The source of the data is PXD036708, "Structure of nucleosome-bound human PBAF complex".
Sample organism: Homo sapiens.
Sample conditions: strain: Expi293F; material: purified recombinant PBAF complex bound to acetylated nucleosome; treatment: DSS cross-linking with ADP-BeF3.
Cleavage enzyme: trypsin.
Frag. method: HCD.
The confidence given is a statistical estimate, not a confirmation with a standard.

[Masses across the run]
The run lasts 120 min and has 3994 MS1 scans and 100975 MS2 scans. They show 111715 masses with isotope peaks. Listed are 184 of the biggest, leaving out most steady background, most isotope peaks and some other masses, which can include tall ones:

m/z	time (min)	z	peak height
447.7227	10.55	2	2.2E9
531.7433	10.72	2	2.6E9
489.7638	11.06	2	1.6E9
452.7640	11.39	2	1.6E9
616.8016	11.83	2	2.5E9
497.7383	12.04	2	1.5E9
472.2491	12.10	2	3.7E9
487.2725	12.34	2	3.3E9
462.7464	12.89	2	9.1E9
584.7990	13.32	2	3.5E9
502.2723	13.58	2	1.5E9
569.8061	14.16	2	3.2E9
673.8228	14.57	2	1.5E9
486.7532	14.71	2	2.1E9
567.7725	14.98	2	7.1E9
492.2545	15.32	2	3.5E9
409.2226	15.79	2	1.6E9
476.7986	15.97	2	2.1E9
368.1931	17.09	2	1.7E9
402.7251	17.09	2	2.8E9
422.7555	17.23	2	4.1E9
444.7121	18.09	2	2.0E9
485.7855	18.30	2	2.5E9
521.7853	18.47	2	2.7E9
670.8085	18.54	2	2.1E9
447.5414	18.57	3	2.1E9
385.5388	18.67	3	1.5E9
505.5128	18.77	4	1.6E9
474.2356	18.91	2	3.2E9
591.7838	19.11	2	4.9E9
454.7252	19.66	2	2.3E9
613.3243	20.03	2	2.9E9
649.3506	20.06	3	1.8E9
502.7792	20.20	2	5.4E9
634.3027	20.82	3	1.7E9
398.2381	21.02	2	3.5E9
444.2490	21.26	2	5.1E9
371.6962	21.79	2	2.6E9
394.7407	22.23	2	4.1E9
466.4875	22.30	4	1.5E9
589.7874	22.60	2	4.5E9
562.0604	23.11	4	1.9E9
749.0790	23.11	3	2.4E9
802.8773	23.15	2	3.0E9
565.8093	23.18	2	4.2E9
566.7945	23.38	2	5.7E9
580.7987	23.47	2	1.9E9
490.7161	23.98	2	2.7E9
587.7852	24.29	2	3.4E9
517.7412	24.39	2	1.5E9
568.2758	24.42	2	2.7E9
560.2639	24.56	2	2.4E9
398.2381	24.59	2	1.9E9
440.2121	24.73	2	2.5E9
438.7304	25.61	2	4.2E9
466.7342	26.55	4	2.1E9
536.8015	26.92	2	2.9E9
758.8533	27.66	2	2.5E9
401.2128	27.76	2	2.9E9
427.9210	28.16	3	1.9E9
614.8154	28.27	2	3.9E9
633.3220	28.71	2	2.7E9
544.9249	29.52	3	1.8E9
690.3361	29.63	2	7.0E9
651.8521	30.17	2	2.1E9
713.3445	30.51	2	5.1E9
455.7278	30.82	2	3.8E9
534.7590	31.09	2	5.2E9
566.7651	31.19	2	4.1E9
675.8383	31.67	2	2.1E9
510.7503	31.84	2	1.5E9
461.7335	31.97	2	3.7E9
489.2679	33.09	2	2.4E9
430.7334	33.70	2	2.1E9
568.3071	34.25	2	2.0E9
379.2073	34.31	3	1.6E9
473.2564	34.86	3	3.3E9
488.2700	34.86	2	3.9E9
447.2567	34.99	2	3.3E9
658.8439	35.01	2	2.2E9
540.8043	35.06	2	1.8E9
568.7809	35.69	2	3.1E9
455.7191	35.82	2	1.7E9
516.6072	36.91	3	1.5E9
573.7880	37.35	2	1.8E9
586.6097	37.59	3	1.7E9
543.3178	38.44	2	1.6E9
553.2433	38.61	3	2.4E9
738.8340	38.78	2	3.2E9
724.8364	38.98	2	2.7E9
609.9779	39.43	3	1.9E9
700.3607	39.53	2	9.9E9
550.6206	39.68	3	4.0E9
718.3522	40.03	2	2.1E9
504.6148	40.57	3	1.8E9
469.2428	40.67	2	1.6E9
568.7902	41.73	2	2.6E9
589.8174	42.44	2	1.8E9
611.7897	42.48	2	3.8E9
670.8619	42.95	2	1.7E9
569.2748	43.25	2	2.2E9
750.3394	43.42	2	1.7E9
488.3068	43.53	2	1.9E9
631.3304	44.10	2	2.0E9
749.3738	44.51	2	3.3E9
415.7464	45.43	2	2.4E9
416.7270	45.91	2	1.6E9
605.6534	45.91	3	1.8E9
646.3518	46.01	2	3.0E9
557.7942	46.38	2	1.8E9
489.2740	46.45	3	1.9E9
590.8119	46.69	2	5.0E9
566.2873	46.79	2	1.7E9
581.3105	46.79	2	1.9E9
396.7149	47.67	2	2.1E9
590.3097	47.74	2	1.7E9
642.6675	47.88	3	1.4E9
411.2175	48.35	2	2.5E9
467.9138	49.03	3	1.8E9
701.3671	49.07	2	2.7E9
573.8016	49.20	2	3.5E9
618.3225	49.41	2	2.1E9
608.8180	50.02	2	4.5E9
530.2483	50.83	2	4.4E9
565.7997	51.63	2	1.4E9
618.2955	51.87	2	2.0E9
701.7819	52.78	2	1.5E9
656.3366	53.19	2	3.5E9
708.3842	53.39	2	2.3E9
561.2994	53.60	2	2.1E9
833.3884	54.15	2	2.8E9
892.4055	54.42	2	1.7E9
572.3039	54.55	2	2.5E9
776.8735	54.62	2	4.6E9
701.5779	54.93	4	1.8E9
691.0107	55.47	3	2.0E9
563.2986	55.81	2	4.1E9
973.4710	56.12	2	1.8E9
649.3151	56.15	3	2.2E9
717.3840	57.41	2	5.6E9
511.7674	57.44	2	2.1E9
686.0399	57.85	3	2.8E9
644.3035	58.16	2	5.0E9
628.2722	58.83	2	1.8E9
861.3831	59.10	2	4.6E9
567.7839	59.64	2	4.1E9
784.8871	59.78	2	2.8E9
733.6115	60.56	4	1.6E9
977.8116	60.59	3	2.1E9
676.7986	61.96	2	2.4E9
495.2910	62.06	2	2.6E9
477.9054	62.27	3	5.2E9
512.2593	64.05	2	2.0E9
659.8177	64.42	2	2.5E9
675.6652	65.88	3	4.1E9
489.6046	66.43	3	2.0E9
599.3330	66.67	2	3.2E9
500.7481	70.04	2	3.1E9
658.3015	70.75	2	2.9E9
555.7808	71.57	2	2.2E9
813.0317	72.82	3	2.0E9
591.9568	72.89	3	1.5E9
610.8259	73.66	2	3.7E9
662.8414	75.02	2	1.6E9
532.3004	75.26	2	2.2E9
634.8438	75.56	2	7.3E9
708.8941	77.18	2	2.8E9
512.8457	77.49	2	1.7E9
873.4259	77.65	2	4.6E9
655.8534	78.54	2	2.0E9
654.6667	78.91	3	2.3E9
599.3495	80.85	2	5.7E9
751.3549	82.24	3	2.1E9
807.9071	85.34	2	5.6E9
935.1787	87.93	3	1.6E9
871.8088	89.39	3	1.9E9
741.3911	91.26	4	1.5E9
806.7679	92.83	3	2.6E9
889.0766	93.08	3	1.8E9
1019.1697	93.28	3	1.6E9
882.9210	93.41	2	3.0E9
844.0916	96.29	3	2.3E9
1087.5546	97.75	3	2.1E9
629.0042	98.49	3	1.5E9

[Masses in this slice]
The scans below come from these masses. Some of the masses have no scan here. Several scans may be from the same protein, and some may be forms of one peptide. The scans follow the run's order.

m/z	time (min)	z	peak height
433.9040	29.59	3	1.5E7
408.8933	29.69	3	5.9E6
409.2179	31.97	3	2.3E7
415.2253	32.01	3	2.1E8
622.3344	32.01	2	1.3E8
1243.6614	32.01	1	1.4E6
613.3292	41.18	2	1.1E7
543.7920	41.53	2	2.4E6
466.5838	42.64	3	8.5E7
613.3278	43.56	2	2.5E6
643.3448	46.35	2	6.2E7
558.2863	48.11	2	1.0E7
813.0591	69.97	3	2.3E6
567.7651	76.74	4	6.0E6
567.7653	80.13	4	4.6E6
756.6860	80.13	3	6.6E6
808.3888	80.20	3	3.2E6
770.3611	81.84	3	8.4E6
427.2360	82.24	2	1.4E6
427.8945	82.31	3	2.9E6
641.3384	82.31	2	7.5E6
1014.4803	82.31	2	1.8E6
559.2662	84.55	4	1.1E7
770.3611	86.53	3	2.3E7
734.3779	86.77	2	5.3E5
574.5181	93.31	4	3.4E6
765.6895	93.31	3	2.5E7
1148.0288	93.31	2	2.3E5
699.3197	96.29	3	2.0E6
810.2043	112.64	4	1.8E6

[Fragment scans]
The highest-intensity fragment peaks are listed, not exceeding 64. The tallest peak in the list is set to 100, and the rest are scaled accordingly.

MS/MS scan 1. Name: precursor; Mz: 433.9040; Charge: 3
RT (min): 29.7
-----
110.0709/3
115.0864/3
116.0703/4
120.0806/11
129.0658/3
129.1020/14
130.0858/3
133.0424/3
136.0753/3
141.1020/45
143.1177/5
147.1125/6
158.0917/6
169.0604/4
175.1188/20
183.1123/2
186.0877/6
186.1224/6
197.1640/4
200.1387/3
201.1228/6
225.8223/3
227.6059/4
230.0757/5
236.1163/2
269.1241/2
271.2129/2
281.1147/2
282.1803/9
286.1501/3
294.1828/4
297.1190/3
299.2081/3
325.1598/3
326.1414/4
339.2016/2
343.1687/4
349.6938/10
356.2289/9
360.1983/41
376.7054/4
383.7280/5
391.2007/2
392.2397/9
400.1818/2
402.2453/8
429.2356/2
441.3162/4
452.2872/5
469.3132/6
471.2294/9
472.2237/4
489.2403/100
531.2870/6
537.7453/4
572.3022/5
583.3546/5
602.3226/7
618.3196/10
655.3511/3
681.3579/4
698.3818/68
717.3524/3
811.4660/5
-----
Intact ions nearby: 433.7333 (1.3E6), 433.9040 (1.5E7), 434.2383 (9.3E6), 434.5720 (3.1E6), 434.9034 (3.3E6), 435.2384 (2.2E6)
Candidate peptides:
1. K[Carbamidomethyl]LGINDIEGQR, 45%
2. [Carbamidomethyl]-KLGINDIEGQR, 35%
3. none of these, 20%
The fragments leave the site open.
From: AT-rich interactive domain-containing protein 2 (ARID2, Q68CP9), if the peptide is right
Fragment assignments for the leading candidate:
489.2403  y4+
698.3818  b6+
141.1020  b2-H2O++
360.1983  y3+
175.1188  y1+
349.6938  b6++
471.2294  y4-H2O+
356.2289  b3+
282.1803  b2-NH3+
602.3226  y5+
469.3132  b4+
158.0917  y1-NH3+
186.0877  int. GQ
583.3546  b5+
811.4660  b7+
230.0757  int. ND
452.2872  b4-NH3+
441.3162  a4+
681.3579  b6-NH3+
343.1687  y3-NH3+
286.1501  y2-NH3+
717.3524  y6+
299.2081  b2+
339.2016  b3-NH3+
236.1163  y4-H2O++
400.1818  int. GIND
271.2129  a2+

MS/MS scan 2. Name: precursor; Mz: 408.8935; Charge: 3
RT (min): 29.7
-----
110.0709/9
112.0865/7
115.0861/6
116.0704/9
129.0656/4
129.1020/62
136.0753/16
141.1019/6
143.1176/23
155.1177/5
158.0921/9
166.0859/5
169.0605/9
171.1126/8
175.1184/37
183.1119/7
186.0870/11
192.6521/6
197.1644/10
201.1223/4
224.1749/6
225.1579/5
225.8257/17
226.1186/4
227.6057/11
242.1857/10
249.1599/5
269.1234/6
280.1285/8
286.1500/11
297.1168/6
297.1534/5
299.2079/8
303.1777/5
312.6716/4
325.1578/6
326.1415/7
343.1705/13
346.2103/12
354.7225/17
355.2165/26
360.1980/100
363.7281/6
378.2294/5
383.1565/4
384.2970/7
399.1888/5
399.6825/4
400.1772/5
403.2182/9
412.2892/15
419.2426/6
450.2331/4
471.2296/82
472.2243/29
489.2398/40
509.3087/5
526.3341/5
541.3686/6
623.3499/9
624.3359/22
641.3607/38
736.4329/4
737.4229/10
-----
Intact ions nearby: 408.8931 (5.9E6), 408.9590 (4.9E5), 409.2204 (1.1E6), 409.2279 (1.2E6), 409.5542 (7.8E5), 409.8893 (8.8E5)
Candidate peptides:
1. KLGINDIE[Dehydrated]GQR, 70%
2. KLGIND[Dehydrated]IEGQR, 10%
3. none of these, 20%
The fragments leave the site open.
From: AT-rich interactive domain-containing protein 2 (ARID2, Q68CP9), if the peptide is right
Fragment assignments for the leading candidate:
360.1980  y3+
471.2296  y4+
641.3607  b6+
175.1184  y1+
143.1176  int. LG-CO
624.3359  b6-NH3+
412.2892  b4+
343.1705  y3-NH3+
286.1500  y2-NH3+
227.6057  y4-NH3++
186.0870  int. GQ
737.4229  b7-NH3+
242.1857  b2+
623.3499  b6-H2O+
158.0921  y1-NH3+
169.0605  int. E[Dehydrated]G
403.2182  precursor-NH3+++
299.2079  b3+
171.1126  int. LG
384.2970  a4+
112.0865  imm(R-NH3)
141.1019  b3-H2O++
297.1168  int. E[Dehydrated]GQ
224.1749  b2-H2O+
526.3341  b5+
303.1777  y2+
225.1579  b2-NH3+
509.3087  b5-NH3+
736.4329  b7-H2O+
312.6716  b6-NH3++

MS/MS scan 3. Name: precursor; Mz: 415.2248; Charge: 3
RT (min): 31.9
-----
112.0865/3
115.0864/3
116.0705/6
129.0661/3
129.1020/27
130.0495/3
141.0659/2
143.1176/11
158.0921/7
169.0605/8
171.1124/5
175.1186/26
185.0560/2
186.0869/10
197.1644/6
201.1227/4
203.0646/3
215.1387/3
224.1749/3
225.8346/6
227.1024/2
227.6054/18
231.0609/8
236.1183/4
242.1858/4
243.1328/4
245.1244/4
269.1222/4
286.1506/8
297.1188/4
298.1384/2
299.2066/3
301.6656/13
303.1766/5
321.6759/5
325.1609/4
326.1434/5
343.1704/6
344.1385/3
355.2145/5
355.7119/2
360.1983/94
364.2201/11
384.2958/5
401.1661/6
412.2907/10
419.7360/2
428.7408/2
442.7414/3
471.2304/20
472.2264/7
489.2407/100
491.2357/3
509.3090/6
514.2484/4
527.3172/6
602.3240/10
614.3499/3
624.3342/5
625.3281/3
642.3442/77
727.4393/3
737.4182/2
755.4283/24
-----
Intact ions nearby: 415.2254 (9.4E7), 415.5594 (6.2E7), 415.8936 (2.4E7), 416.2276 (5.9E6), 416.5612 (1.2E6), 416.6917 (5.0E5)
Candidate peptides:
1. KLGIN[Deamidated]DIEGQR, 99%
From: AT-rich interactive domain-containing protein 2 (ARID2, Q68CP9)
Fragment assignments:
489.2407  y4+
360.1983  y3+
642.3442  b6+
175.1186  y1+
755.4283  b7+
471.2304  y4-H2O+
301.6656  y5++
143.1176  int. LG-CO
412.2907  b4+
186.0869  int. GQ
602.3240  y5+
231.0609  int. N[Deamidated]D
286.1506  y2-NH3+
158.0921  y1-NH3+
343.1704  y3-NH3+
527.3172  b5+
401.1661  int. GIN[Deamidated]D
509.3090  b5-H2O+
384.2958  a4+
171.1124  int. LG
624.3342  b6-H2O+
321.6759  b6++
303.1766  y2+
242.1858  b2+
245.1244  y4++
236.1183  y4-H2O++
243.1328  int. IE
215.1387  int. IE-CO
203.0646  int. N[Deamidated]D-CO
299.2066  b3+
112.0865  imm(R-NH3)
442.7414  b8++
224.1749  b2-H2O+
614.3499  a6+
737.4182  b7-H2O+

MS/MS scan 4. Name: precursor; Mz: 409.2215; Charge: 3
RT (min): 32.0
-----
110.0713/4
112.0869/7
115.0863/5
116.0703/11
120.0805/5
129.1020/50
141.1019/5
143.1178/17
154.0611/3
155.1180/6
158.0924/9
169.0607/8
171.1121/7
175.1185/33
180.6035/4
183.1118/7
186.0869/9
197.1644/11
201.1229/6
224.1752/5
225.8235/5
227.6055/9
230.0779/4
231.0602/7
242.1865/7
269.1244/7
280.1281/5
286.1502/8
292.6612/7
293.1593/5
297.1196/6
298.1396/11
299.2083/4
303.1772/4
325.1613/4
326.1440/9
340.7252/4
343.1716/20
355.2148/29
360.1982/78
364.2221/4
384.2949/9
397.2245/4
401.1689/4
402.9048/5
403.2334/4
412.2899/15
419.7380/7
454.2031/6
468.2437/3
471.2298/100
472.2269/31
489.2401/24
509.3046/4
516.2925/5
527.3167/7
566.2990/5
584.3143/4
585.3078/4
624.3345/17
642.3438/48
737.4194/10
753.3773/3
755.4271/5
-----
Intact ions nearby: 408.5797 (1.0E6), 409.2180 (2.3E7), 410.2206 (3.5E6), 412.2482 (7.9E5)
Relative to scan 3, the neutral mass is about 18.01 Da lighter. Shared peaks include that scan's b2+, b3+, b4+, y1+, y2+, y3+ and y4+. Moved by the same mass: scan 3's b5+ to 509.3046, b6+ to 624.3345, b7+ to 737.4194.
Candidate peptides:
1. KLGIN[Ammonia-loss]DIEGQR, 75%
2. none of these, 25%
From: AT-rich interactive domain-containing protein 2 (ARID2, Q68CP9), if the peptide is right
Fragment assignments:
471.2298  y4-H2O+
360.1982  y3+
175.1185  y1+
489.2401  y4+
343.1716  y3-NH3+
624.3345  b6+
143.1178  int. LG-CO
412.2899  b4+
737.4194  b7+
186.0869  int. GQ
158.0924  y1-NH3+
384.2949  a4+
286.1502  y2-NH3+
292.6612  y5-H2O++
171.1121  int. LG
242.1865  b2+
112.0869  imm(R-NH3)
224.1752  b2-H2O+
141.1019  b3-H2O++
299.2083  b3+
303.1772  y2+
509.3046  b5+
584.3143  y5-H2O+
180.6035  y3++

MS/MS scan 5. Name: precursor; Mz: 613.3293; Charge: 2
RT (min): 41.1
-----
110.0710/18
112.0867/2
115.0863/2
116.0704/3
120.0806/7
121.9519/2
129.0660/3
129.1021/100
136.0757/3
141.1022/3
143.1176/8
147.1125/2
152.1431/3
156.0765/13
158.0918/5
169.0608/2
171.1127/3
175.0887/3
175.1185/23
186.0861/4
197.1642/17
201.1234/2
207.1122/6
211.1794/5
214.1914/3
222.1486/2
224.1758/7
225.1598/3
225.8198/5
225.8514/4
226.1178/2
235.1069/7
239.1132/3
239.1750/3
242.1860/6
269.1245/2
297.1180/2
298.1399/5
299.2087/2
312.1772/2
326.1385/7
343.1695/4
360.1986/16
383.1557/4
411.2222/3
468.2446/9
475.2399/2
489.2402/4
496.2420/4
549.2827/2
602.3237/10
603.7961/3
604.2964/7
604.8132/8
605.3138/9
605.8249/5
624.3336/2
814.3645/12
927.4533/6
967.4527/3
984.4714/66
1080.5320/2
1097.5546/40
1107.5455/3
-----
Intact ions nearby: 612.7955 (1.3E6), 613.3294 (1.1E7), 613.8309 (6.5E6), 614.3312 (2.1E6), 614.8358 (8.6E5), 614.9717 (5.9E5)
Relative to scan 3, the neutral mass is about 18.01 Da lighter. Shared peaks include that scan's b2+, b3+, y1+, y3+, y4+ and y5+. Shifted by that mass: that scan's b6+ to 624.3336.
Candidate peptides:
1. KLGIN[Ammonia-loss]DIEGQR, 75%
2. none of these, 25%
From: AT-rich interactive domain-containing protein 2 (ARID2, Q68CP9), if the peptide is right
Fragment assignments:
984.4714  y9+
1097.5546  y10+
175.1185  y1+
360.1986  y3+
814.3645  y7+
602.3237  y5+
605.3138  precursor-NH3++ isotope
143.1176  int. LG-CO
604.8132  precursor-NH3++
224.1758  b2-H2O+
242.1860  b2+
927.4533  y8+
158.0918  y1-NH3+
489.2402  y4+
186.0861  int. GQ
383.1557  int. GIN[Ammonia-loss]D
343.1695  y3-NH3+
214.1914  a2+
225.1598  b2-NH3+
967.4527  y9-NH3+
171.1127  int. LG
112.0867  imm(R-NH3)
624.3336  b6+
549.2827  y10++
1080.5320  y10-NH3+
299.2087  b3+

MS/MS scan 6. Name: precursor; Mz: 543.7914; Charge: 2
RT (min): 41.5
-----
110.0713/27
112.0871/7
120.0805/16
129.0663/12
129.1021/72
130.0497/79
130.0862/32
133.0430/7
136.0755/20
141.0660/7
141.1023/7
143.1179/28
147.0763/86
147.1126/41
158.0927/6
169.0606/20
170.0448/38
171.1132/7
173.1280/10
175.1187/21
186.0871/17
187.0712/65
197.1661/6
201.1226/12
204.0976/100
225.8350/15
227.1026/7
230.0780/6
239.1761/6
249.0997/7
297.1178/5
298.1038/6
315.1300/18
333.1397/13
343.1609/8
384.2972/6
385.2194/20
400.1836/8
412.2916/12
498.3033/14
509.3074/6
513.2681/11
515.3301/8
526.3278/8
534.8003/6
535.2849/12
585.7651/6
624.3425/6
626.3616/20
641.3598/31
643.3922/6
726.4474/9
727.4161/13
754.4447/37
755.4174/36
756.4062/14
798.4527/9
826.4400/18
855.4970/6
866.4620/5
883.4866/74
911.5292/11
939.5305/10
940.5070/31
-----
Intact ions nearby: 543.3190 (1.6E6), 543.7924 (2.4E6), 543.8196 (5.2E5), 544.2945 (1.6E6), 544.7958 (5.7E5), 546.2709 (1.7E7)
Candidate peptides:
1. KLGINDIEGQ, 99%
From: AT-rich interactive domain-containing protein 2 (ARID2, Q68CP9)
Fragment assignments:
204.0976  y2+
147.0763  y1+
130.0497  y1-NH3+
883.4866  b8+
187.0712  y2-NH3+
754.4447  b7+
940.5070  b9+
641.3598  b6+
143.1179  int. LG-CO
315.1300  y3-H2O+
186.0871  y2-H2O+
333.1397  y3+
412.2916  b4+
129.0663  y1-H2O+
726.4474  a7+
400.1836  int. GIND
343.1609  int. IND
171.1132  int. LG
384.2972  a4+
855.4970  a8+
230.0780  int. ND
509.3074  b5-NH3+
866.4620  b8-NH3+

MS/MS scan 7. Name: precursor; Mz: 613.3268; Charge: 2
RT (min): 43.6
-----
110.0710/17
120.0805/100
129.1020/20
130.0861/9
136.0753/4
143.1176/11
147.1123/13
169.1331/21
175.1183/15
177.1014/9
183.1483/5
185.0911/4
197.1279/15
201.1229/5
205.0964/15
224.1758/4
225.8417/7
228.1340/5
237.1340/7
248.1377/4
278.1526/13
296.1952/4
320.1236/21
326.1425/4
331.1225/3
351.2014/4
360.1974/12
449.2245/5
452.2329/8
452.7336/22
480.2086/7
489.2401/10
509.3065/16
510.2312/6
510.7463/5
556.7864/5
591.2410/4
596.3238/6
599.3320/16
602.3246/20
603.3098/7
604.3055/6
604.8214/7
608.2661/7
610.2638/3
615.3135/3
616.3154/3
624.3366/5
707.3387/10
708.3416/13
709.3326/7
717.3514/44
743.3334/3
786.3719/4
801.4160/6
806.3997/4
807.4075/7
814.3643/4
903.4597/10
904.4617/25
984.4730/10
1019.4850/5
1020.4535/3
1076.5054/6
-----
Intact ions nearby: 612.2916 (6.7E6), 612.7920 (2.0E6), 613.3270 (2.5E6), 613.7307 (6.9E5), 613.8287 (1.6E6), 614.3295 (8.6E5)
Against scan 3, the neutral mass is about 18.01 Da lighter. The peaks in common include that scan's y1+, y3+, y4+ and y5+. Shifted by that mass: scan 3's b5+ to 509.3065, b6+ to 624.3366.
Candidate peptides:
1. KLGIN[Ammonia-loss]DIEGQR, 70%
2. none of these, 30%
From: AT-rich interactive domain-containing protein 2 (ARID2, Q68CP9), if the peptide is right
Fragment assignments:
717.3514  y6+
602.3246  y5+
509.3065  b5+
175.1183  y1+
360.1974  y3+
489.2401  y4+
984.4730  y9+
604.8214  precursor-NH3++
624.3366  b6+
224.1758  b2-H2O+
814.3643  y7+

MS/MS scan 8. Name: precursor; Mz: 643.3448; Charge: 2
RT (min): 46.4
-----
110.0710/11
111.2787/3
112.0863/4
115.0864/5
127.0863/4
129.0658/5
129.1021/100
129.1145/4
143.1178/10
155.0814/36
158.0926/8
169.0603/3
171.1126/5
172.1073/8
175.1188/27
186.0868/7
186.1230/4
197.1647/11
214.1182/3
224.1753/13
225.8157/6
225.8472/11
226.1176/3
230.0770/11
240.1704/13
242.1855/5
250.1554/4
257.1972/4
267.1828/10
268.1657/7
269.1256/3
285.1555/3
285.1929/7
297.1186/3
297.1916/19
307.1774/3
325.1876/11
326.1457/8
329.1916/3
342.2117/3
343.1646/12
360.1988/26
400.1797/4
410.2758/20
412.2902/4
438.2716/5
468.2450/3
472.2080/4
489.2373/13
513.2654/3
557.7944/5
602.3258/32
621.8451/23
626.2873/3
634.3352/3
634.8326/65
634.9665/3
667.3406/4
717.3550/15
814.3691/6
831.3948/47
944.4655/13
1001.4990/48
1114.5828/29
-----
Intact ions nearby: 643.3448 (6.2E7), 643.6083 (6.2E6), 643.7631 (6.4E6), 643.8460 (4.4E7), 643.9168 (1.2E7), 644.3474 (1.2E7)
Relative to scan 3, the neutral mass is about 42.02 Da heavier. The peaks in common include scan 3's y1+, y3+, y4+ and y5+.
Candidate peptides:
1. [Carbamyl]-KLGINDIEGQR, 85%
2. none of these, 15%
From: AT-rich interactive domain-containing protein 2 (ARID2, Q68CP9)
Fragment assignments:
634.8326  precursor-NH3++
1001.4990  y9+
831.3948  y7+
602.3258  y5+
1114.5828  y10+
175.1188  y1+
360.1988  y3+
717.3550  y6+
944.4655  y8+
489.2373  y4+
325.1876  b3-NH3+
230.0770  int. ND
267.1828  b2-H2O+
143.1178  int. LG-CO
172.1073  b1+
158.0926  y1-NH3+
186.0868  int. GQ
285.1929  b2+
268.1657  b2-NH3+
814.3691  y7-NH3+
438.2716  b4-NH3+
557.7944  y10++
171.1126  int. LG
472.2080  y4-NH3+
667.3406  b6-NH3+
129.1145  imm(R)
257.1972  a2+
112.0863  imm(R-NH3)
400.1797  int. GIND
285.1555  int. GIN
634.3352  precursor-H2O++
342.2117  b3+

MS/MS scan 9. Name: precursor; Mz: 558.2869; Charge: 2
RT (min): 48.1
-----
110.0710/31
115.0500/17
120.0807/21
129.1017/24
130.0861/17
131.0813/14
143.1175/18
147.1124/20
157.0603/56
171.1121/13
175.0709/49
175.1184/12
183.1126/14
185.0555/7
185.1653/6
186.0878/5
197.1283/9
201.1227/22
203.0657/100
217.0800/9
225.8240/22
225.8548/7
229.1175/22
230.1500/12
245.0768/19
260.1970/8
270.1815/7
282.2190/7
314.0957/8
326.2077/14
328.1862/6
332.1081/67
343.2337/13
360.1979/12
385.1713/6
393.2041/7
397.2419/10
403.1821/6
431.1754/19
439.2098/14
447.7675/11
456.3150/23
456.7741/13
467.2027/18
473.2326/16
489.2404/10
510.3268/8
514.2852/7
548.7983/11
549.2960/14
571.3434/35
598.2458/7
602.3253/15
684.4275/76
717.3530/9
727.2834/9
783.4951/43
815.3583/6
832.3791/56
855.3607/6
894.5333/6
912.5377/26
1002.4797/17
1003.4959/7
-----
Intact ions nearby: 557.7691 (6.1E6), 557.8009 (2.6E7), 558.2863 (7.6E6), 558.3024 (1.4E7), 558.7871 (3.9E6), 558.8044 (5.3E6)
Against scan 3, this peptide measures about 128.09 Da lighter. The peaks in common include scan 3's y1+, y3+, y4+ and y5+. Moved by the same mass: that scan's b3+ to 171.1121 (b2+ here).
Candidate peptides:
1. LGIN[Deamidated]DIEGQR, 99%
From: AT-rich interactive domain-containing protein 2 (ARID2, Q68CP9)
Fragment assignments:
832.3791  y7+
143.1175  a2+
1002.4797  y9+
473.2326  y8++
602.3253  y5+
171.1121  b2+
175.1184  y1+
360.1979  y3+
489.2404  y4+
717.3530  y6+
815.3583  y7-NH3+

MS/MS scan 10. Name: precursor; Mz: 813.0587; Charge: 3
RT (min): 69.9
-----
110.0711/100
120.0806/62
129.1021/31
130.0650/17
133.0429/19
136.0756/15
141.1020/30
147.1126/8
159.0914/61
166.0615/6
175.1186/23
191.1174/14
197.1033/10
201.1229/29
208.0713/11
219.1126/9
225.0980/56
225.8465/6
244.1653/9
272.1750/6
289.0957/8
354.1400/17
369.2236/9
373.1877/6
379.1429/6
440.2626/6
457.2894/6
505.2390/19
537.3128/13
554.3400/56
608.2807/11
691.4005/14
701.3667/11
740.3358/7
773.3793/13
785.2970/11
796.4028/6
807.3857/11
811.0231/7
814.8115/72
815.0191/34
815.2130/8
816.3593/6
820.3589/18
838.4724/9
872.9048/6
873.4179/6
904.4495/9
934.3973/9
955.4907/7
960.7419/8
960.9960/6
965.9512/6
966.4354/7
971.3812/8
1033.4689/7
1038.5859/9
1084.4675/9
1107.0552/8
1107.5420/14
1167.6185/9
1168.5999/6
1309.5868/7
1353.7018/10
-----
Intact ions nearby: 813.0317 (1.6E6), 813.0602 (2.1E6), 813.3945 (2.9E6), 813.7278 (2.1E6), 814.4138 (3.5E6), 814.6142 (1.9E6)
Candidate peptides: not identified

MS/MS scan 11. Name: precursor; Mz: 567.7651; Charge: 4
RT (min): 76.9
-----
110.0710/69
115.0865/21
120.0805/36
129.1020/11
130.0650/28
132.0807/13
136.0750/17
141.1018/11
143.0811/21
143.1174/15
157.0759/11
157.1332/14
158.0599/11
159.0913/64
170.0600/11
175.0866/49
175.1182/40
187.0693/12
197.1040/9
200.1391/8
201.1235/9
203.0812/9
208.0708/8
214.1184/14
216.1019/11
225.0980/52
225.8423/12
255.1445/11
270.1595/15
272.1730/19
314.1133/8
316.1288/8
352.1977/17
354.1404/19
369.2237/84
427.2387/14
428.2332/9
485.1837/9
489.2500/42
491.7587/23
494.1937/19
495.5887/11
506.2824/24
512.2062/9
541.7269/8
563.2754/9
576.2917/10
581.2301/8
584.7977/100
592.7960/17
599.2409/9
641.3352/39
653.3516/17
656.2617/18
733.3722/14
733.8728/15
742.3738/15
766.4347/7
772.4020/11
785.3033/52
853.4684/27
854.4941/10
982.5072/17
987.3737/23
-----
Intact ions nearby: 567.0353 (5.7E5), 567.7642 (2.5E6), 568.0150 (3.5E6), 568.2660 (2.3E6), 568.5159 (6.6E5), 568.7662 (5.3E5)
Candidate peptides:
1. SHEGTSGEW[Oxidation]IWESLFHPPR, 90%
From: AT-rich interactive domain-containing protein 2 (ARID2, Q68CP9)
Fragment assignments:
584.7977  y9++
369.2237  y3+
110.0710  imm(H)
159.0913  imm(W)
225.0980  b2+
785.3033  b8+
489.2500  y4-NH3+
175.1182  y1+
641.3352  y10++
120.0805  imm(F)
853.4684  y7+
506.2824  y4+
987.3737  b9+
491.7587  y8++
494.1937  b9++
354.1404  b3+
272.1730  y2+
656.2617  b7+
653.3516  y5+
982.5072  y8+
352.1977  y3-NH3+
733.8728  y11-H2O++ isotope
742.3738  y11++
427.2387  y7++
733.3722  y11-H2O++
187.0693  int. EG
255.1445  y2-NH3+
201.1235  int. SL
197.1040  a2+
599.2409  b6+
512.2062  b5+
485.1837  b9-H2O++
316.1288  int. WE
581.2301  b6-H2O+
541.7269  b10-H2O++
766.4347  y6+

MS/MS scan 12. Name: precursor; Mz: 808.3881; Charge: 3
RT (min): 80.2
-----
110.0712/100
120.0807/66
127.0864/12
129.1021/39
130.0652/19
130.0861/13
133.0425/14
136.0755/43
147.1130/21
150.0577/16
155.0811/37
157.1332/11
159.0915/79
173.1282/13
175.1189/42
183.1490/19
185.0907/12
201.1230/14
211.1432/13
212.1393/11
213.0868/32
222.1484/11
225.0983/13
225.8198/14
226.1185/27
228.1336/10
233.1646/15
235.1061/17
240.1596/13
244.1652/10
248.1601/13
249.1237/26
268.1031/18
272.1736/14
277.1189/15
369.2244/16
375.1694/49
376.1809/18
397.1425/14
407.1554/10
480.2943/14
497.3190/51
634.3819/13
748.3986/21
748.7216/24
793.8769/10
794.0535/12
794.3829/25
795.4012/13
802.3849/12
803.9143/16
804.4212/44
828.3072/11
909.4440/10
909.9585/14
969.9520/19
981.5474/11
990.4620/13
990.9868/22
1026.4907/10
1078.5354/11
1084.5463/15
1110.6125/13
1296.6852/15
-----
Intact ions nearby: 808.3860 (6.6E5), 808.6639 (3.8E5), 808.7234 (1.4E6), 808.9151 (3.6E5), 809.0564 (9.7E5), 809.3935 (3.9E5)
Candidate peptides:
1. [Carbamyl]-SHEGTSGEWIWESLFHPPRK, 35%
2. none of these, 65%
From: AT-rich interactive domain-containing protein 2 (ARID2, Q68CP9), if the peptide is right
Fragment assignments:
110.0712  imm(H)
159.0915  imm(W)
120.0807  imm(F)
497.3190  y4+
129.1021  y1-H2O+
147.1130  y1+
268.1031  b2+
1296.6852  y10+
397.1425  b3+
480.2943  y4-NH3+
130.0861  y1-NH3+
634.3819  y5+
1110.6125  y9+
802.3849  precursor-H2O+++
828.3072  b8+
981.5474  y8+
1078.5354  y18++

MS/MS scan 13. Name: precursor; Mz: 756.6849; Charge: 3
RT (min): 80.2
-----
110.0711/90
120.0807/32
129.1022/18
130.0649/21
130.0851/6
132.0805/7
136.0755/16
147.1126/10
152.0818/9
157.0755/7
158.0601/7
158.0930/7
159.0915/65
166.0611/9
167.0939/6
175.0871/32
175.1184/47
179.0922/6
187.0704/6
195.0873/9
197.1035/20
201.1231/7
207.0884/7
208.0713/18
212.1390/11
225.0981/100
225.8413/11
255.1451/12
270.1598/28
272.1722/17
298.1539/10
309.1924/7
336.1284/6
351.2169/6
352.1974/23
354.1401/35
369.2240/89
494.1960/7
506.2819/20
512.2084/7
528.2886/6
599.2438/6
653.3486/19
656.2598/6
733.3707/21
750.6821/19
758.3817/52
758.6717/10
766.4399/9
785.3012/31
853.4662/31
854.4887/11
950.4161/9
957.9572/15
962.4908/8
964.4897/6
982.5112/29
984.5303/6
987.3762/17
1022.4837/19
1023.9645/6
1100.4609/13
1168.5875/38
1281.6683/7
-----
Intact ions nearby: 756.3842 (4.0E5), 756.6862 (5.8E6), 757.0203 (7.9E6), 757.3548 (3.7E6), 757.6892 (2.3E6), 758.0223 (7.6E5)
The same neutral mass as scan 11, in a different charge state, but 3 min later. The peaks in common include scan 11's y1+, y2+, y3+, y4+, y5+, y6+, y7+ and y8+.
Candidate peptides:
1. SHEGTSGEW[Oxidation]IWESLFHPPR, 90%
From: AT-rich interactive domain-containing protein 2 (ARID2, Q68CP9)
Fragment assignments:
225.0981  b2+
110.0711  imm(H)
369.2240  y3+
159.0915  imm(W)
175.1184  y1+
1168.5875  y9+
354.1401  b3+
120.0807  imm(F)
785.3012  b8+
853.4662  y7+
982.5112  y8+
352.1974  y3-NH3+
733.3707  y11-H2O++
506.2819  y4+
197.1035  a2+
653.3486  y5+
1022.4837  y17++
750.6821  precursor-H2O+++
272.1722  y2+
987.3762  b9+
957.9572  y16++
1100.4609  b10+
255.1451  y2-NH3+
766.4399  y6+
950.4161  b16++
158.0930  y1-NH3+
201.1231  int. SL
494.1960  b9++
512.2084  b5+
207.0884  b2-H2O+
1281.6683  y10+
187.0704  int. EG
964.4897  y8-H2O+
656.2598  b7+
336.1284  b3-H2O+
599.2438  b6+

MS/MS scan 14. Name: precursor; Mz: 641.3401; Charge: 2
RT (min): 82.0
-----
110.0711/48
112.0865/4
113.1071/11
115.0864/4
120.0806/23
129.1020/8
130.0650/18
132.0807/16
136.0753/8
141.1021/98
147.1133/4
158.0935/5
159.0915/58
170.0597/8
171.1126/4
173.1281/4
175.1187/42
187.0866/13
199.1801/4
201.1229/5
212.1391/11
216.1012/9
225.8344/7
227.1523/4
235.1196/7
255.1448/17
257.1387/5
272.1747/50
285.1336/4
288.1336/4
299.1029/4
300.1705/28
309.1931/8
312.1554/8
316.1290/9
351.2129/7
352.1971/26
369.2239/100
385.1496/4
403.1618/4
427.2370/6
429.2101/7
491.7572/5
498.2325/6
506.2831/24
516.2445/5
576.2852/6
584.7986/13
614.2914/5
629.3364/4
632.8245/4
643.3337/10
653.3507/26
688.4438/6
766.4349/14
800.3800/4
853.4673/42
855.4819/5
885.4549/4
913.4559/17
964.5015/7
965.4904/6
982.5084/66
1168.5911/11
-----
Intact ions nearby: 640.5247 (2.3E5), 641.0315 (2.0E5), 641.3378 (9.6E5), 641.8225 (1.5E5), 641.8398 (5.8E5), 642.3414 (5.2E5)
Relative to scan 11, this peptide measures about 986.37 Da lighter. Recurring here: scan 11's y4+, y5+, y6+, y7+, y7++, y8+, y8++ and y9++.
Candidate peptides:
1. IWESLFHPPR, 99%
From: AT-rich interactive domain-containing protein 2 (ARID2, Q68CP9)
Fragment assignments:
369.2239  y3+
982.5084  y8+
159.0915  imm(W)
272.1747  y2+
110.0711  imm(H)
175.1187  y1+
853.4673  y7+
300.1705  b2+
352.1971  y3-NH3+
653.3507  y5+
506.2831  y4+
120.0806  imm(F)
913.4559  b7+
255.1448  y2-NH3+
766.4349  y6+
584.7986  y9++
1168.5911  y9+
316.1290  int. WE
351.2129  y3-H2O+
429.2101  b3+
235.1196  int. HP
964.5015  y8-H2O+
427.2370  y7++
965.4904  y8-NH3+
576.2852  y9-NH3++
498.2325  b4-H2O+
158.0935  y1-NH3+
491.7572  y8++
257.1387  int. FH-CO
516.2445  b4+
201.1229  int. SL
285.1336  int. FH
885.4549  a7+
385.1496  int. WES-H2O
112.0865  imm(R-NH3)
632.8245  precursor-NH3++
403.1618  int. WES
288.1336  int. WE-CO
173.1281  int. SL-CO

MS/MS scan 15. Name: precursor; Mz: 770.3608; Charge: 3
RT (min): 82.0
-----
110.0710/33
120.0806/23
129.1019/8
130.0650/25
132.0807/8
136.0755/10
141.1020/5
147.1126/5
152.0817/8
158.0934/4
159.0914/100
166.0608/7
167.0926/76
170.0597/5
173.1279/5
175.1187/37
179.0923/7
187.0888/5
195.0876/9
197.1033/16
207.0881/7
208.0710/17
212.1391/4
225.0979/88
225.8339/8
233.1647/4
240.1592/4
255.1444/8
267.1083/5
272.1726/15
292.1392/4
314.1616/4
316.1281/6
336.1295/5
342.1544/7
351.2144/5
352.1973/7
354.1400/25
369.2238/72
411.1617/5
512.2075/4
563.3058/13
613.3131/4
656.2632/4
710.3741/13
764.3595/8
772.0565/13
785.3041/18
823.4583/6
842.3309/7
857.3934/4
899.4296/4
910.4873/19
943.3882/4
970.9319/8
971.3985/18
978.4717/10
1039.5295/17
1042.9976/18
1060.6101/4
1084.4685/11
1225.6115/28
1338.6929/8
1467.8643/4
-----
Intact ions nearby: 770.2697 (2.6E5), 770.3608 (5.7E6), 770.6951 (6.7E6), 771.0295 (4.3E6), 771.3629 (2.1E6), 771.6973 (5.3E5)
Against scan 13, the neutral mass is about 41.03 Da heavier. Shared peaks include that scan's b2+, b3+, b5+, b7+, b8+, y1+, y2+ and y3+. Shifted by that mass, divided by the ion's charge: that scan's b16++ to 970.9319, y16++ to 978.4717, y17++ to 1042.9976.
Candidate peptides:
1. SHEGTSGEWIWESLFH[Carbamidomethyl]PPR, 90%
From: AT-rich interactive domain-containing protein 2 (ARID2, Q68CP9)
Fragment assignments:
159.0914  imm(W)
225.0979  b2+
369.2238  y3+
175.1187  y1+
110.0710  imm(H)
1225.6115  y9+
354.1400  b3+
120.0806  imm(F)
910.4873  y7+
1042.9976  y17++
785.3041  b8+
1039.5295  y8+
197.1033  a2+
272.1726  y2+
710.3741  y5+
563.3058  y4+
1084.4685  b10+
978.4717  y16++
764.3595  precursor-H2O+++
970.9319  b16++
255.1444  y2-NH3+
1338.6929  y10+
342.1544  int. FH[Carbamidomethyl]
352.1973  y3-NH3+
207.0881  b2-H2O+
823.4583  y6+
316.1281  int. EW
411.1617  b4+
336.1295  b3-H2O+
351.2144  y3-H2O+
267.1083  int. HE
613.3131  y9++
512.2075  b5+
292.1392  int. H[Carbamidomethyl]P
656.2632  b7+
158.0934  y1-NH3+
314.1616  int. FH[Carbamidomethyl]-CO
899.4296  y14++

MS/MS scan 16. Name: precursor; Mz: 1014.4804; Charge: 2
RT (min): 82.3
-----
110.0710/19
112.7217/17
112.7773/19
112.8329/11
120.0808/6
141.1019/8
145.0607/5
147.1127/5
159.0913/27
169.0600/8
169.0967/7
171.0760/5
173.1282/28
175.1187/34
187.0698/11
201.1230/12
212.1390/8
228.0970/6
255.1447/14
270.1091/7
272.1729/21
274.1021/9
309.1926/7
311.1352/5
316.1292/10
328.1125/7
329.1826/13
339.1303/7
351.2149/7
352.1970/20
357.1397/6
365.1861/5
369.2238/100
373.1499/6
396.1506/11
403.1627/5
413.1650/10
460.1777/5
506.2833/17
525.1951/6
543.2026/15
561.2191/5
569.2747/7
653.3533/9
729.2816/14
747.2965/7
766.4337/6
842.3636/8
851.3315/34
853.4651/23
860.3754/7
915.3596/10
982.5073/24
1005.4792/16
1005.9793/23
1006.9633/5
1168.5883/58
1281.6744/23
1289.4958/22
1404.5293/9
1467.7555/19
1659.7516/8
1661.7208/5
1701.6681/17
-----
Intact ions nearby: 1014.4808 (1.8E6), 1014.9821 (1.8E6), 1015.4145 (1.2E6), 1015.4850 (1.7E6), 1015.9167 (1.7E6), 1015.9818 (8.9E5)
Compared with scan 15, this peptide measures about 281.11 Da lighter. The peaks in common include scan 15's y1+, y2+ and y3+.
Candidate peptides:
1. EGTSGEWIWESLFHPPR, 99%
From: AT-rich interactive domain-containing protein 2 (ARID2, Q68CP9)
Fragment assignments:
369.2238  y3+
1168.5883  y9+
175.1187  y1+
173.1282  int. SL-CO
159.0913  imm(W)
982.5073  y8+
1005.9793  precursor-NH3++
853.4651  y7+
1281.6744  y10+
272.1729  y2+
352.1970  y3-NH3+
110.0710  imm(H)
1467.7555  y11+
506.2833  y4+
1005.4792  precursor-H2O++
543.2026  b6-H2O+
255.1447  y2-NH3+
729.2816  b7-H2O+
201.1230  int. SL
187.0698  b2+
316.1292  int. EW
274.1021  int. SGE
653.3533  y5+
842.3636  b8-H2O+
1659.7516  b14+
169.0600  b2-H2O+
747.2965  b7+
860.3754  b8+
270.1091  b3-H2O+
351.2149  y3-H2O+
766.4337  y6+
373.1499  int. GEW
120.0808  imm(F)
357.1397  b4-H2O+
561.2191  b6+
145.0607  int. SG
403.1627  int. WES

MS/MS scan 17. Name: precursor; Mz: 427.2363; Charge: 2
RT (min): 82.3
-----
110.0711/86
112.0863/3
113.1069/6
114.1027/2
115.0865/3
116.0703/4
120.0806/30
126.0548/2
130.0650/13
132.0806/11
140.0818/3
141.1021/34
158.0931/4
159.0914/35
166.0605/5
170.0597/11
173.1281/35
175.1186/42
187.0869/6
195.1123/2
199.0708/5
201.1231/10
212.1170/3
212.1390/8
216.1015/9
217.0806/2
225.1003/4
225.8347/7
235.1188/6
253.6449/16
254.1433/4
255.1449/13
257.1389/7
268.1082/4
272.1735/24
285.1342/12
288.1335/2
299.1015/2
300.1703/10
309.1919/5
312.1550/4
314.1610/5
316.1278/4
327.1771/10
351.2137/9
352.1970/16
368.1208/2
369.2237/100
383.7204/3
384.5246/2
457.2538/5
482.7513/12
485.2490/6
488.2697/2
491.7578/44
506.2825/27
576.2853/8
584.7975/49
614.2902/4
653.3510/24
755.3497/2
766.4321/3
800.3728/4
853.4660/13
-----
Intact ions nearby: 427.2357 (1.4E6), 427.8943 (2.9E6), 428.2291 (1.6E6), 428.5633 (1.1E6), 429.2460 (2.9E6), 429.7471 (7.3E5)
Against scan 14, the neutral mass is about 428.21 Da lighter. The peaks in common include scan 14's y1+, y2+, y3+, y4+, y5+ and y6+. Moved by the same mass: that scan's b7+ to 485.2490 (b4+ here).
Candidate peptides:
1. SLFHPPR, 99%
From: AT-rich interactive domain-containing protein 2 (ARID2, Q68CP9)
Fragment assignments:
369.2237  y3+
110.0711  imm(H)
175.1186  y1+
173.1281  a2+
120.0806  imm(F)
506.2825  y4+
272.1735  y2+
653.3510  y5+
253.6449  y4++
352.1970  y3-NH3+
853.4660  precursor+
255.1449  y2-NH3+
285.1342  int. FH
201.1231  b2+
327.1771  y5++
351.2137  y3-H2O+
257.1389  int. FH-CO
485.2490  b4+
235.1188  int. HP
457.2538  a4+
158.0931  y1-NH3+
383.7204  y6++
112.0863  imm(R-NH3)
766.4321  y6+
195.1123  int. PP
488.2697  y4-H2O+

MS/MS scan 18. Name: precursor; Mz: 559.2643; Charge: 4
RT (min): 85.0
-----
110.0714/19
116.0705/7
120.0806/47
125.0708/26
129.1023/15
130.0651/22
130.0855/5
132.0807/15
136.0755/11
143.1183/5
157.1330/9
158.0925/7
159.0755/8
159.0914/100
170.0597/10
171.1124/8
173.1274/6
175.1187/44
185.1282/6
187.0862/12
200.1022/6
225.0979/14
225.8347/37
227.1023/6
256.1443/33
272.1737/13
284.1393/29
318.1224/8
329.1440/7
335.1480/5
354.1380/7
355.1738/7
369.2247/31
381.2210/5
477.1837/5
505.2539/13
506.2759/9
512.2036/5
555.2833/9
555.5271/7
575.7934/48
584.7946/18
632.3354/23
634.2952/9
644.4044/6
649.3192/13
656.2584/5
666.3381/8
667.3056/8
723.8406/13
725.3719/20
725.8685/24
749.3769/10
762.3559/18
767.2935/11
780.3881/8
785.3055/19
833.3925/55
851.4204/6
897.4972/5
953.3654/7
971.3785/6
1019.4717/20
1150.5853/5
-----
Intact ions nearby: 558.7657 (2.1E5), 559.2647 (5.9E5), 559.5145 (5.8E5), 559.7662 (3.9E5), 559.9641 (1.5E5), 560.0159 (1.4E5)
Compared with scan 15, the neutral mass is about 75.03 Da lighter. Shared peaks include that scan's b2+, b3+, b5+, b7+, b8+, y1+, y2+ and y3+. Shifted by that mass, divided by the ion's charge: that scan's y9+ to 1150.5853, y9++ to 575.7934.
Candidate peptides:
1. SHEGTSGEWIWES[Dehydrated]LFHPPR, 55%
2. SHEGTSGEWIWE[Dehydrated]SLFHPPR, 35%
3. none of these, 10%
The fragments leave the site open.
From: AT-rich interactive domain-containing protein 2 (ARID2, Q68CP9)
Fragment assignments for the leading candidate:
159.0914  imm(W)
575.7934  y9++
120.0806  imm(F)
175.1187  y1+
369.2247  y3+
725.8685  y11++ isotope
632.3354  y10++
725.3719  y11++
785.3055  b8+
110.0714  imm(H)
225.0979  b2+
272.1737  y2+
767.2935  b8-H2O+
506.2759  y4+
159.0755  int. GT
158.0925  y1-NH3+
354.1380  b3+
953.3654  b9-H2O+
971.3785  b9+
656.2584  b7+
512.2036  b5+
477.1837  b9-H2O++
1150.5853  y9+

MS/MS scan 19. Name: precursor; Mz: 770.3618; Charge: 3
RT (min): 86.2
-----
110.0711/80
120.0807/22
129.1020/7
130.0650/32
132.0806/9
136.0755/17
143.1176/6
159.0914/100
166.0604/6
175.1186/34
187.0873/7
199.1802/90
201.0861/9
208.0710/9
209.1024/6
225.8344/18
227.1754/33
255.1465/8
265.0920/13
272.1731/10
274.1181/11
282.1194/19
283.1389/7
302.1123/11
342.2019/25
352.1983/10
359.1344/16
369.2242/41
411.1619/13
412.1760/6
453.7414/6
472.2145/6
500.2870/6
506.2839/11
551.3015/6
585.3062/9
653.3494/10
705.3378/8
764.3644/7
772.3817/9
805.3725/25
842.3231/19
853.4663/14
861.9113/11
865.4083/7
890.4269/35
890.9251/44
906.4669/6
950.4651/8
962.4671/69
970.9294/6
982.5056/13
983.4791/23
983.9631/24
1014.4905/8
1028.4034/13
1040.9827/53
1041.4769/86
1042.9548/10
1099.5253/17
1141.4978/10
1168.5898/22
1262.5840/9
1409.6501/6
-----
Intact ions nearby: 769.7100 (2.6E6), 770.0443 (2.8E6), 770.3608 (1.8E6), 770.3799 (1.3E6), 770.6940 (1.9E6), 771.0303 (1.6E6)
Same precursor as scan 15, but 4 min later. A modification may sit on another residue here, which would move the fragments between the two sites. Shared peaks include scan 15's b16++, y1+, y2+ and y3+.
Candidate peptides:
1. SH[Carbamidomethyl]EGTSGEWIWESLFHPPR, 55%
2. [Carbamidomethyl]-SHEGTSGEWIWESLFHPPR, 15%
3. none of these, 30%
The fragments leave the site open.
From: AT-rich interactive domain-containing protein 2 (ARID2, Q68CP9), if the peptide is right
Fragment assignments for the leading candidate:
159.0914  imm(W)
110.0711  imm(H)
369.2242  y3+
175.1186  y1+
120.0807  imm(F)
1168.5898  y9+
842.3231  b8+
282.1194  b2+
853.4663  y7+
982.5056  y8+
411.1619  b3+
1028.4034  b9+
506.2839  y4+
861.9113  y14-H2O++
352.1983  y3-NH3+
272.1731  y2+
653.3494  y5+
1141.4978  b10+
255.1465  y2-NH3+
1014.4905  y17++
764.3644  precursor-H2O+++
970.9294  b16++

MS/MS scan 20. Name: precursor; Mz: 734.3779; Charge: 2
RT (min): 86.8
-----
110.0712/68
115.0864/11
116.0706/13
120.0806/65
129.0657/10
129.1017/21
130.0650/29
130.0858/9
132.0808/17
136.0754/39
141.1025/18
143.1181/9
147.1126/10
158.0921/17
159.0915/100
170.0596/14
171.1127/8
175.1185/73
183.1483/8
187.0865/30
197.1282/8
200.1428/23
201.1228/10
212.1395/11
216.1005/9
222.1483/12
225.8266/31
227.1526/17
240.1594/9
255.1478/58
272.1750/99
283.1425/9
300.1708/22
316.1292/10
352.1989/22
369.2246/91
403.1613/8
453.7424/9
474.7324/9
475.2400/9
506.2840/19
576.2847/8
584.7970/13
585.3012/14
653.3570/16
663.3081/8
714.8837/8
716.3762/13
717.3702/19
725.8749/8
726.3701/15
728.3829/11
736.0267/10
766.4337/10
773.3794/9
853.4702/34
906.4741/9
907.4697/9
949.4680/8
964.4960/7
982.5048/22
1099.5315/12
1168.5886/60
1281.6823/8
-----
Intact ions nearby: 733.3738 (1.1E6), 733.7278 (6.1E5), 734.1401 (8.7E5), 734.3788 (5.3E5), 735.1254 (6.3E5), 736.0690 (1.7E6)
Compared with scan 14, this peptide measures about 186.08 Da heavier. The peaks in common include scan 14's y3+, y4+, y5+, y6+, y7+, y8+, y9+ and y9++. Shifted by that mass: scan 14's b7+ to 1099.5315 (b8+ here).
Candidate peptides:
1. WIWESLFHPPR, 99%
From: AT-rich interactive domain-containing protein 2 (ARID2, Q68CP9)
Fragment assignments:
159.0915  imm(W)
272.1750  y2+
369.2246  y3+
175.1185  y1+
110.0712  imm(H)
120.0806  imm(F)
1168.5886  y9+
255.1478  y2-NH3+
853.4702  y7+
352.1989  y3-NH3+
982.5048  y8+
300.1708  b2+
506.2840  y4+
158.0921  y1-NH3+
653.3570  y5+
585.3012  y9++ isotope
584.7970  y9++
1099.5315  b8+
201.1228  int. SL
316.1292  int. WE
766.4337  y6+
403.1613  int. WES
725.8749  precursor-NH3++
576.2847  y9-NH3++
1281.6823  y10+
964.4960  y8-H2O+

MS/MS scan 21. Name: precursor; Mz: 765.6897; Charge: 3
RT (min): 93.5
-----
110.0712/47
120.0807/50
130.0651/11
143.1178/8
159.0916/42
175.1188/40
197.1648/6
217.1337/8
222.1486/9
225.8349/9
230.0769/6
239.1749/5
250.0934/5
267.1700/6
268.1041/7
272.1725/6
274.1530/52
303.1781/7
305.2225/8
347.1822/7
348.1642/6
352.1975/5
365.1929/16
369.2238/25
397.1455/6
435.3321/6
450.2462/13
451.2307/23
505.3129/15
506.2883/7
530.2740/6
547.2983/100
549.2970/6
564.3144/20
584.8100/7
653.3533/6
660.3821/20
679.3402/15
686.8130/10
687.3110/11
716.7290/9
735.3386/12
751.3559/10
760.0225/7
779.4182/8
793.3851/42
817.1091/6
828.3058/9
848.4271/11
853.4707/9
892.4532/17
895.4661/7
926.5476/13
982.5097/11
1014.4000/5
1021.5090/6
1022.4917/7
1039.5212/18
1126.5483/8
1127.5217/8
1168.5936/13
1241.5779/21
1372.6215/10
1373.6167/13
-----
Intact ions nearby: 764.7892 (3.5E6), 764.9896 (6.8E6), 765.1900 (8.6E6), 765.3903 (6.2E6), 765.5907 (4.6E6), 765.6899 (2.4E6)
Against scan 15, this peptide measures about 14.01 Da lighter. The peaks in common include scan 15's y1+, y2+ and y3+. Moved by the same mass: that scan's b4+ to 397.1455 (b3+ here).
Candidate peptides:
1. [Carbamyl]-SHEGTSGEWIWESLFHPPR, 85%
2. none of these, 15%
From: AT-rich interactive domain-containing protein 2 (ARID2, Q68CP9)
Fragment assignments:
120.0807  imm(F)
110.0712  imm(H)
159.0916  imm(W)
175.1188  y1+
369.2238  y3+
1168.5936  y9+
982.5097  y8+
853.4707  y7+
828.3058  b8+
584.8100  y9++
268.1041  b2+
760.0225  precursor-NH3+++
506.2883  y4+
272.1725  y2+
397.1455  b3+
653.3533  y5+
1014.4000  b9+
250.0934  b2-H2O+
352.1975  y3-NH3+

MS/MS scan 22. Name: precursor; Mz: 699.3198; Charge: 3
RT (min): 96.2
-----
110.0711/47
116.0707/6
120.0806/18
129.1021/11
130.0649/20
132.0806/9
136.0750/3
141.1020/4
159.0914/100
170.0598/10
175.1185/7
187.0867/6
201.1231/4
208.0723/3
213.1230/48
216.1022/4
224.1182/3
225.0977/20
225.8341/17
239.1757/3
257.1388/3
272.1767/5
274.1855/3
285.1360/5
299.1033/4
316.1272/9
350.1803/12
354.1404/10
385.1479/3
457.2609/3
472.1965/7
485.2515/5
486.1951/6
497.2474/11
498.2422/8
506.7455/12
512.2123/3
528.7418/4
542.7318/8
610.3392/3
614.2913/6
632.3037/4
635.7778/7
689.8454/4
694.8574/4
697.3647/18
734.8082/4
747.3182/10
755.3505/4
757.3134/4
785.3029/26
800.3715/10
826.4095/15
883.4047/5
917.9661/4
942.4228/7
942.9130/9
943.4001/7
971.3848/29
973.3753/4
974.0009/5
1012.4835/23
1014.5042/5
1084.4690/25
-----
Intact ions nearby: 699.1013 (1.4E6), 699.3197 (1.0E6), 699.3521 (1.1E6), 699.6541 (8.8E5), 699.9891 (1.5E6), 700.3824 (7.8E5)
Relative to scan 15, this peptide measures about 213.12 Da lighter. The peaks in common include that scan's b2+, b3+, b5+, b8+ and b10+. Shifted by that mass: that scan's y4+ to 350.1803 (y3+ here), y5+ to 497.2474 (y4+ here), y6+ to 610.3392 (y5+ here), y7+ to 697.3647 (y6+ here), y8+ to 826.4095 (y7+ here).
Candidate peptides:
1. SHEGTSGEWIWESLFHPP, 99%
From: AT-rich interactive domain-containing protein 2 (ARID2, Q68CP9)
Fragment assignments:
159.0914  imm(W)
213.1230  y2+
110.0711  imm(H)
971.3848  b9+
785.3029  b8+
1084.4690  b10+
1012.4835  y8+
225.0977  b2+
697.3647  y6+
120.0806  imm(F)
826.4095  y7+
350.1803  y3+
506.7455  y8++
497.2474  y4+
354.1404  b3+
316.1272  int. EW
542.7318  b10++
635.7778  b11++
942.4228  b16++
486.1951  b9++
116.0707  y1+
485.2515  int. SLFH
285.1360  int. FH
201.1231  int. SL
757.3134  a8+
734.8082  b13-H2O++
610.3392  y5+
512.2123  b5+
257.1388  int. FH-CO

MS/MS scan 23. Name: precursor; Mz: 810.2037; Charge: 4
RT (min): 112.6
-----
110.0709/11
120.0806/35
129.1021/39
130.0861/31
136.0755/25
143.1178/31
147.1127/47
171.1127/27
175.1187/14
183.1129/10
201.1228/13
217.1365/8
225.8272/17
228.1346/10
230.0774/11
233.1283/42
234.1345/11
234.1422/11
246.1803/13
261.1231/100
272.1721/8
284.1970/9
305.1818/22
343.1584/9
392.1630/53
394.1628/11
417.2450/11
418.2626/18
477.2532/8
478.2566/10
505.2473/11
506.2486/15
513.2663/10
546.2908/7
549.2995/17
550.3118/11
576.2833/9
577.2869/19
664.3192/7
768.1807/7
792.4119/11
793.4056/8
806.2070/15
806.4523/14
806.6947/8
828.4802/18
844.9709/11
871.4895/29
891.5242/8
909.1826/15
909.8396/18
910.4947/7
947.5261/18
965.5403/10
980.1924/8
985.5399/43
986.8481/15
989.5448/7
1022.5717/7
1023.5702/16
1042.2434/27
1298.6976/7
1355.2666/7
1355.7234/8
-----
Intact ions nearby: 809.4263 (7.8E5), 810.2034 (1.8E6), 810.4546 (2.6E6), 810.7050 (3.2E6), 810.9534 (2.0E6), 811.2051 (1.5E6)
Candidate peptides:
1. LGINDIEGQRVLQIAVILRNLSFEEGNVK, 90%
From: AT-rich interactive domain-containing protein 2 (ARID2, Q68CP9)
Fragment assignments:
147.1127  y1+
985.5399  y26+++
129.1021  y1-H2O+
120.0806  imm(F)
143.1178  a2+
130.0861  y1-NH3+
871.4895  y23+++
171.1127  b2+
1042.2434  y28+++
828.4802  y22+++
947.5261  y25+++
909.1826  y24+++
246.1803  y2+
417.2450  y4+
844.9709  y15++
965.5403  y17++
513.2663  b5+
343.1584  int. IND
284.1970  b3+
546.2908  y5+

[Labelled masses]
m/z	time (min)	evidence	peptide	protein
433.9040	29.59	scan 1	K[Carbamidomethyl]LGINDIEGQR (only a guess)	ARID2, if the peptide is right
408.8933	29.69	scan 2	KLGINDIE[Dehydrated]GQR (uncertain)	ARID2, if the peptide is right
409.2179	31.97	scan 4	KLGIN[Ammonia-loss]DIEGQR (uncertain)	ARID2, if the peptide is right
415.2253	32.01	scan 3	KLGIN[Deamidated]DIEGQR	ARID2
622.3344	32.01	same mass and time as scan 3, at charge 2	KLGIN[Deamidated]DIEGQR	ARID2
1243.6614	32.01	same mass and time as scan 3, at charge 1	KLGIN[Deamidated]DIEGQR	ARID2
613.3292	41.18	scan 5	KLGIN[Ammonia-loss]DIEGQR (uncertain)	ARID2, if the peptide is right
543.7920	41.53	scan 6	KLGINDIEGQ	ARID2
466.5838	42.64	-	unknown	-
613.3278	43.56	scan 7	KLGIN[Ammonia-loss]DIEGQR (uncertain)	ARID2, if the peptide is right
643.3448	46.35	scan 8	[Carbamyl]-KLGINDIEGQR	ARID2
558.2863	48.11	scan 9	LGIN[Deamidated]DIEGQR	ARID2
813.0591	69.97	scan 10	unknown	-
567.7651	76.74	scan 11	SHEGTSGEW[Oxidation]IWESLFHPPR	ARID2
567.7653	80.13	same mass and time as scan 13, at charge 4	SHEGTSGEW[Oxidation]IWESLFHPPR	ARID2
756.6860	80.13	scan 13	SHEGTSGEW[Oxidation]IWESLFHPPR	ARID2
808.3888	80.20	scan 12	[Carbamyl]-SHEGTSGEWIWESLFHPPRK (only a guess)	ARID2, if the peptide is right
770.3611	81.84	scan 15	SHEGTSGEWIWESLFH[Carbamidomethyl]PPR	ARID2
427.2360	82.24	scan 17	SLFHPPR	ARID2
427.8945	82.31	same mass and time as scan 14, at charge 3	IWESLFHPPR	ARID2
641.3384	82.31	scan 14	IWESLFHPPR	ARID2
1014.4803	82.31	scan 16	EGTSGEWIWESLFHPPR	ARID2
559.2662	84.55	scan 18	SHEGTSGEWIWES[Dehydrated]LFHPPR (site uncertain)	ARID2
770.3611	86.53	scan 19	SH[Carbamidomethyl]EGTSGEWIWESLFHPPR (uncertain)	ARID2, if the peptide is right
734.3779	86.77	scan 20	WIWESLFHPPR	ARID2
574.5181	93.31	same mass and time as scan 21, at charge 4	[Carbamyl]-SHEGTSGEWIWESLFHPPR	ARID2
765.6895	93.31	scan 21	[Carbamyl]-SHEGTSGEWIWESLFHPPR	ARID2
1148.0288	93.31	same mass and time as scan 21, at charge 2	[Carbamyl]-SHEGTSGEWIWESLFHPPR	ARID2
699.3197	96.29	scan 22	SHEGTSGEWIWESLFHPP	ARID2
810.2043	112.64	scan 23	LGINDIEGQRVLQIAVILRNLSFEEGNVK	ARID2

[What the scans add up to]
- Scans 3, 6, 8, 9, 11, 13, 14, 15, 16, 17, 18, 20, 21, 22 and 23: 10 peptides of AT-rich interactive domain-containing protein 2 (ARID2, Q68CP9). These scans cover residues 256-304 of its 1835 residues. Scans 1, 2, 4, 5, 7, 12 and 19 may belong here too.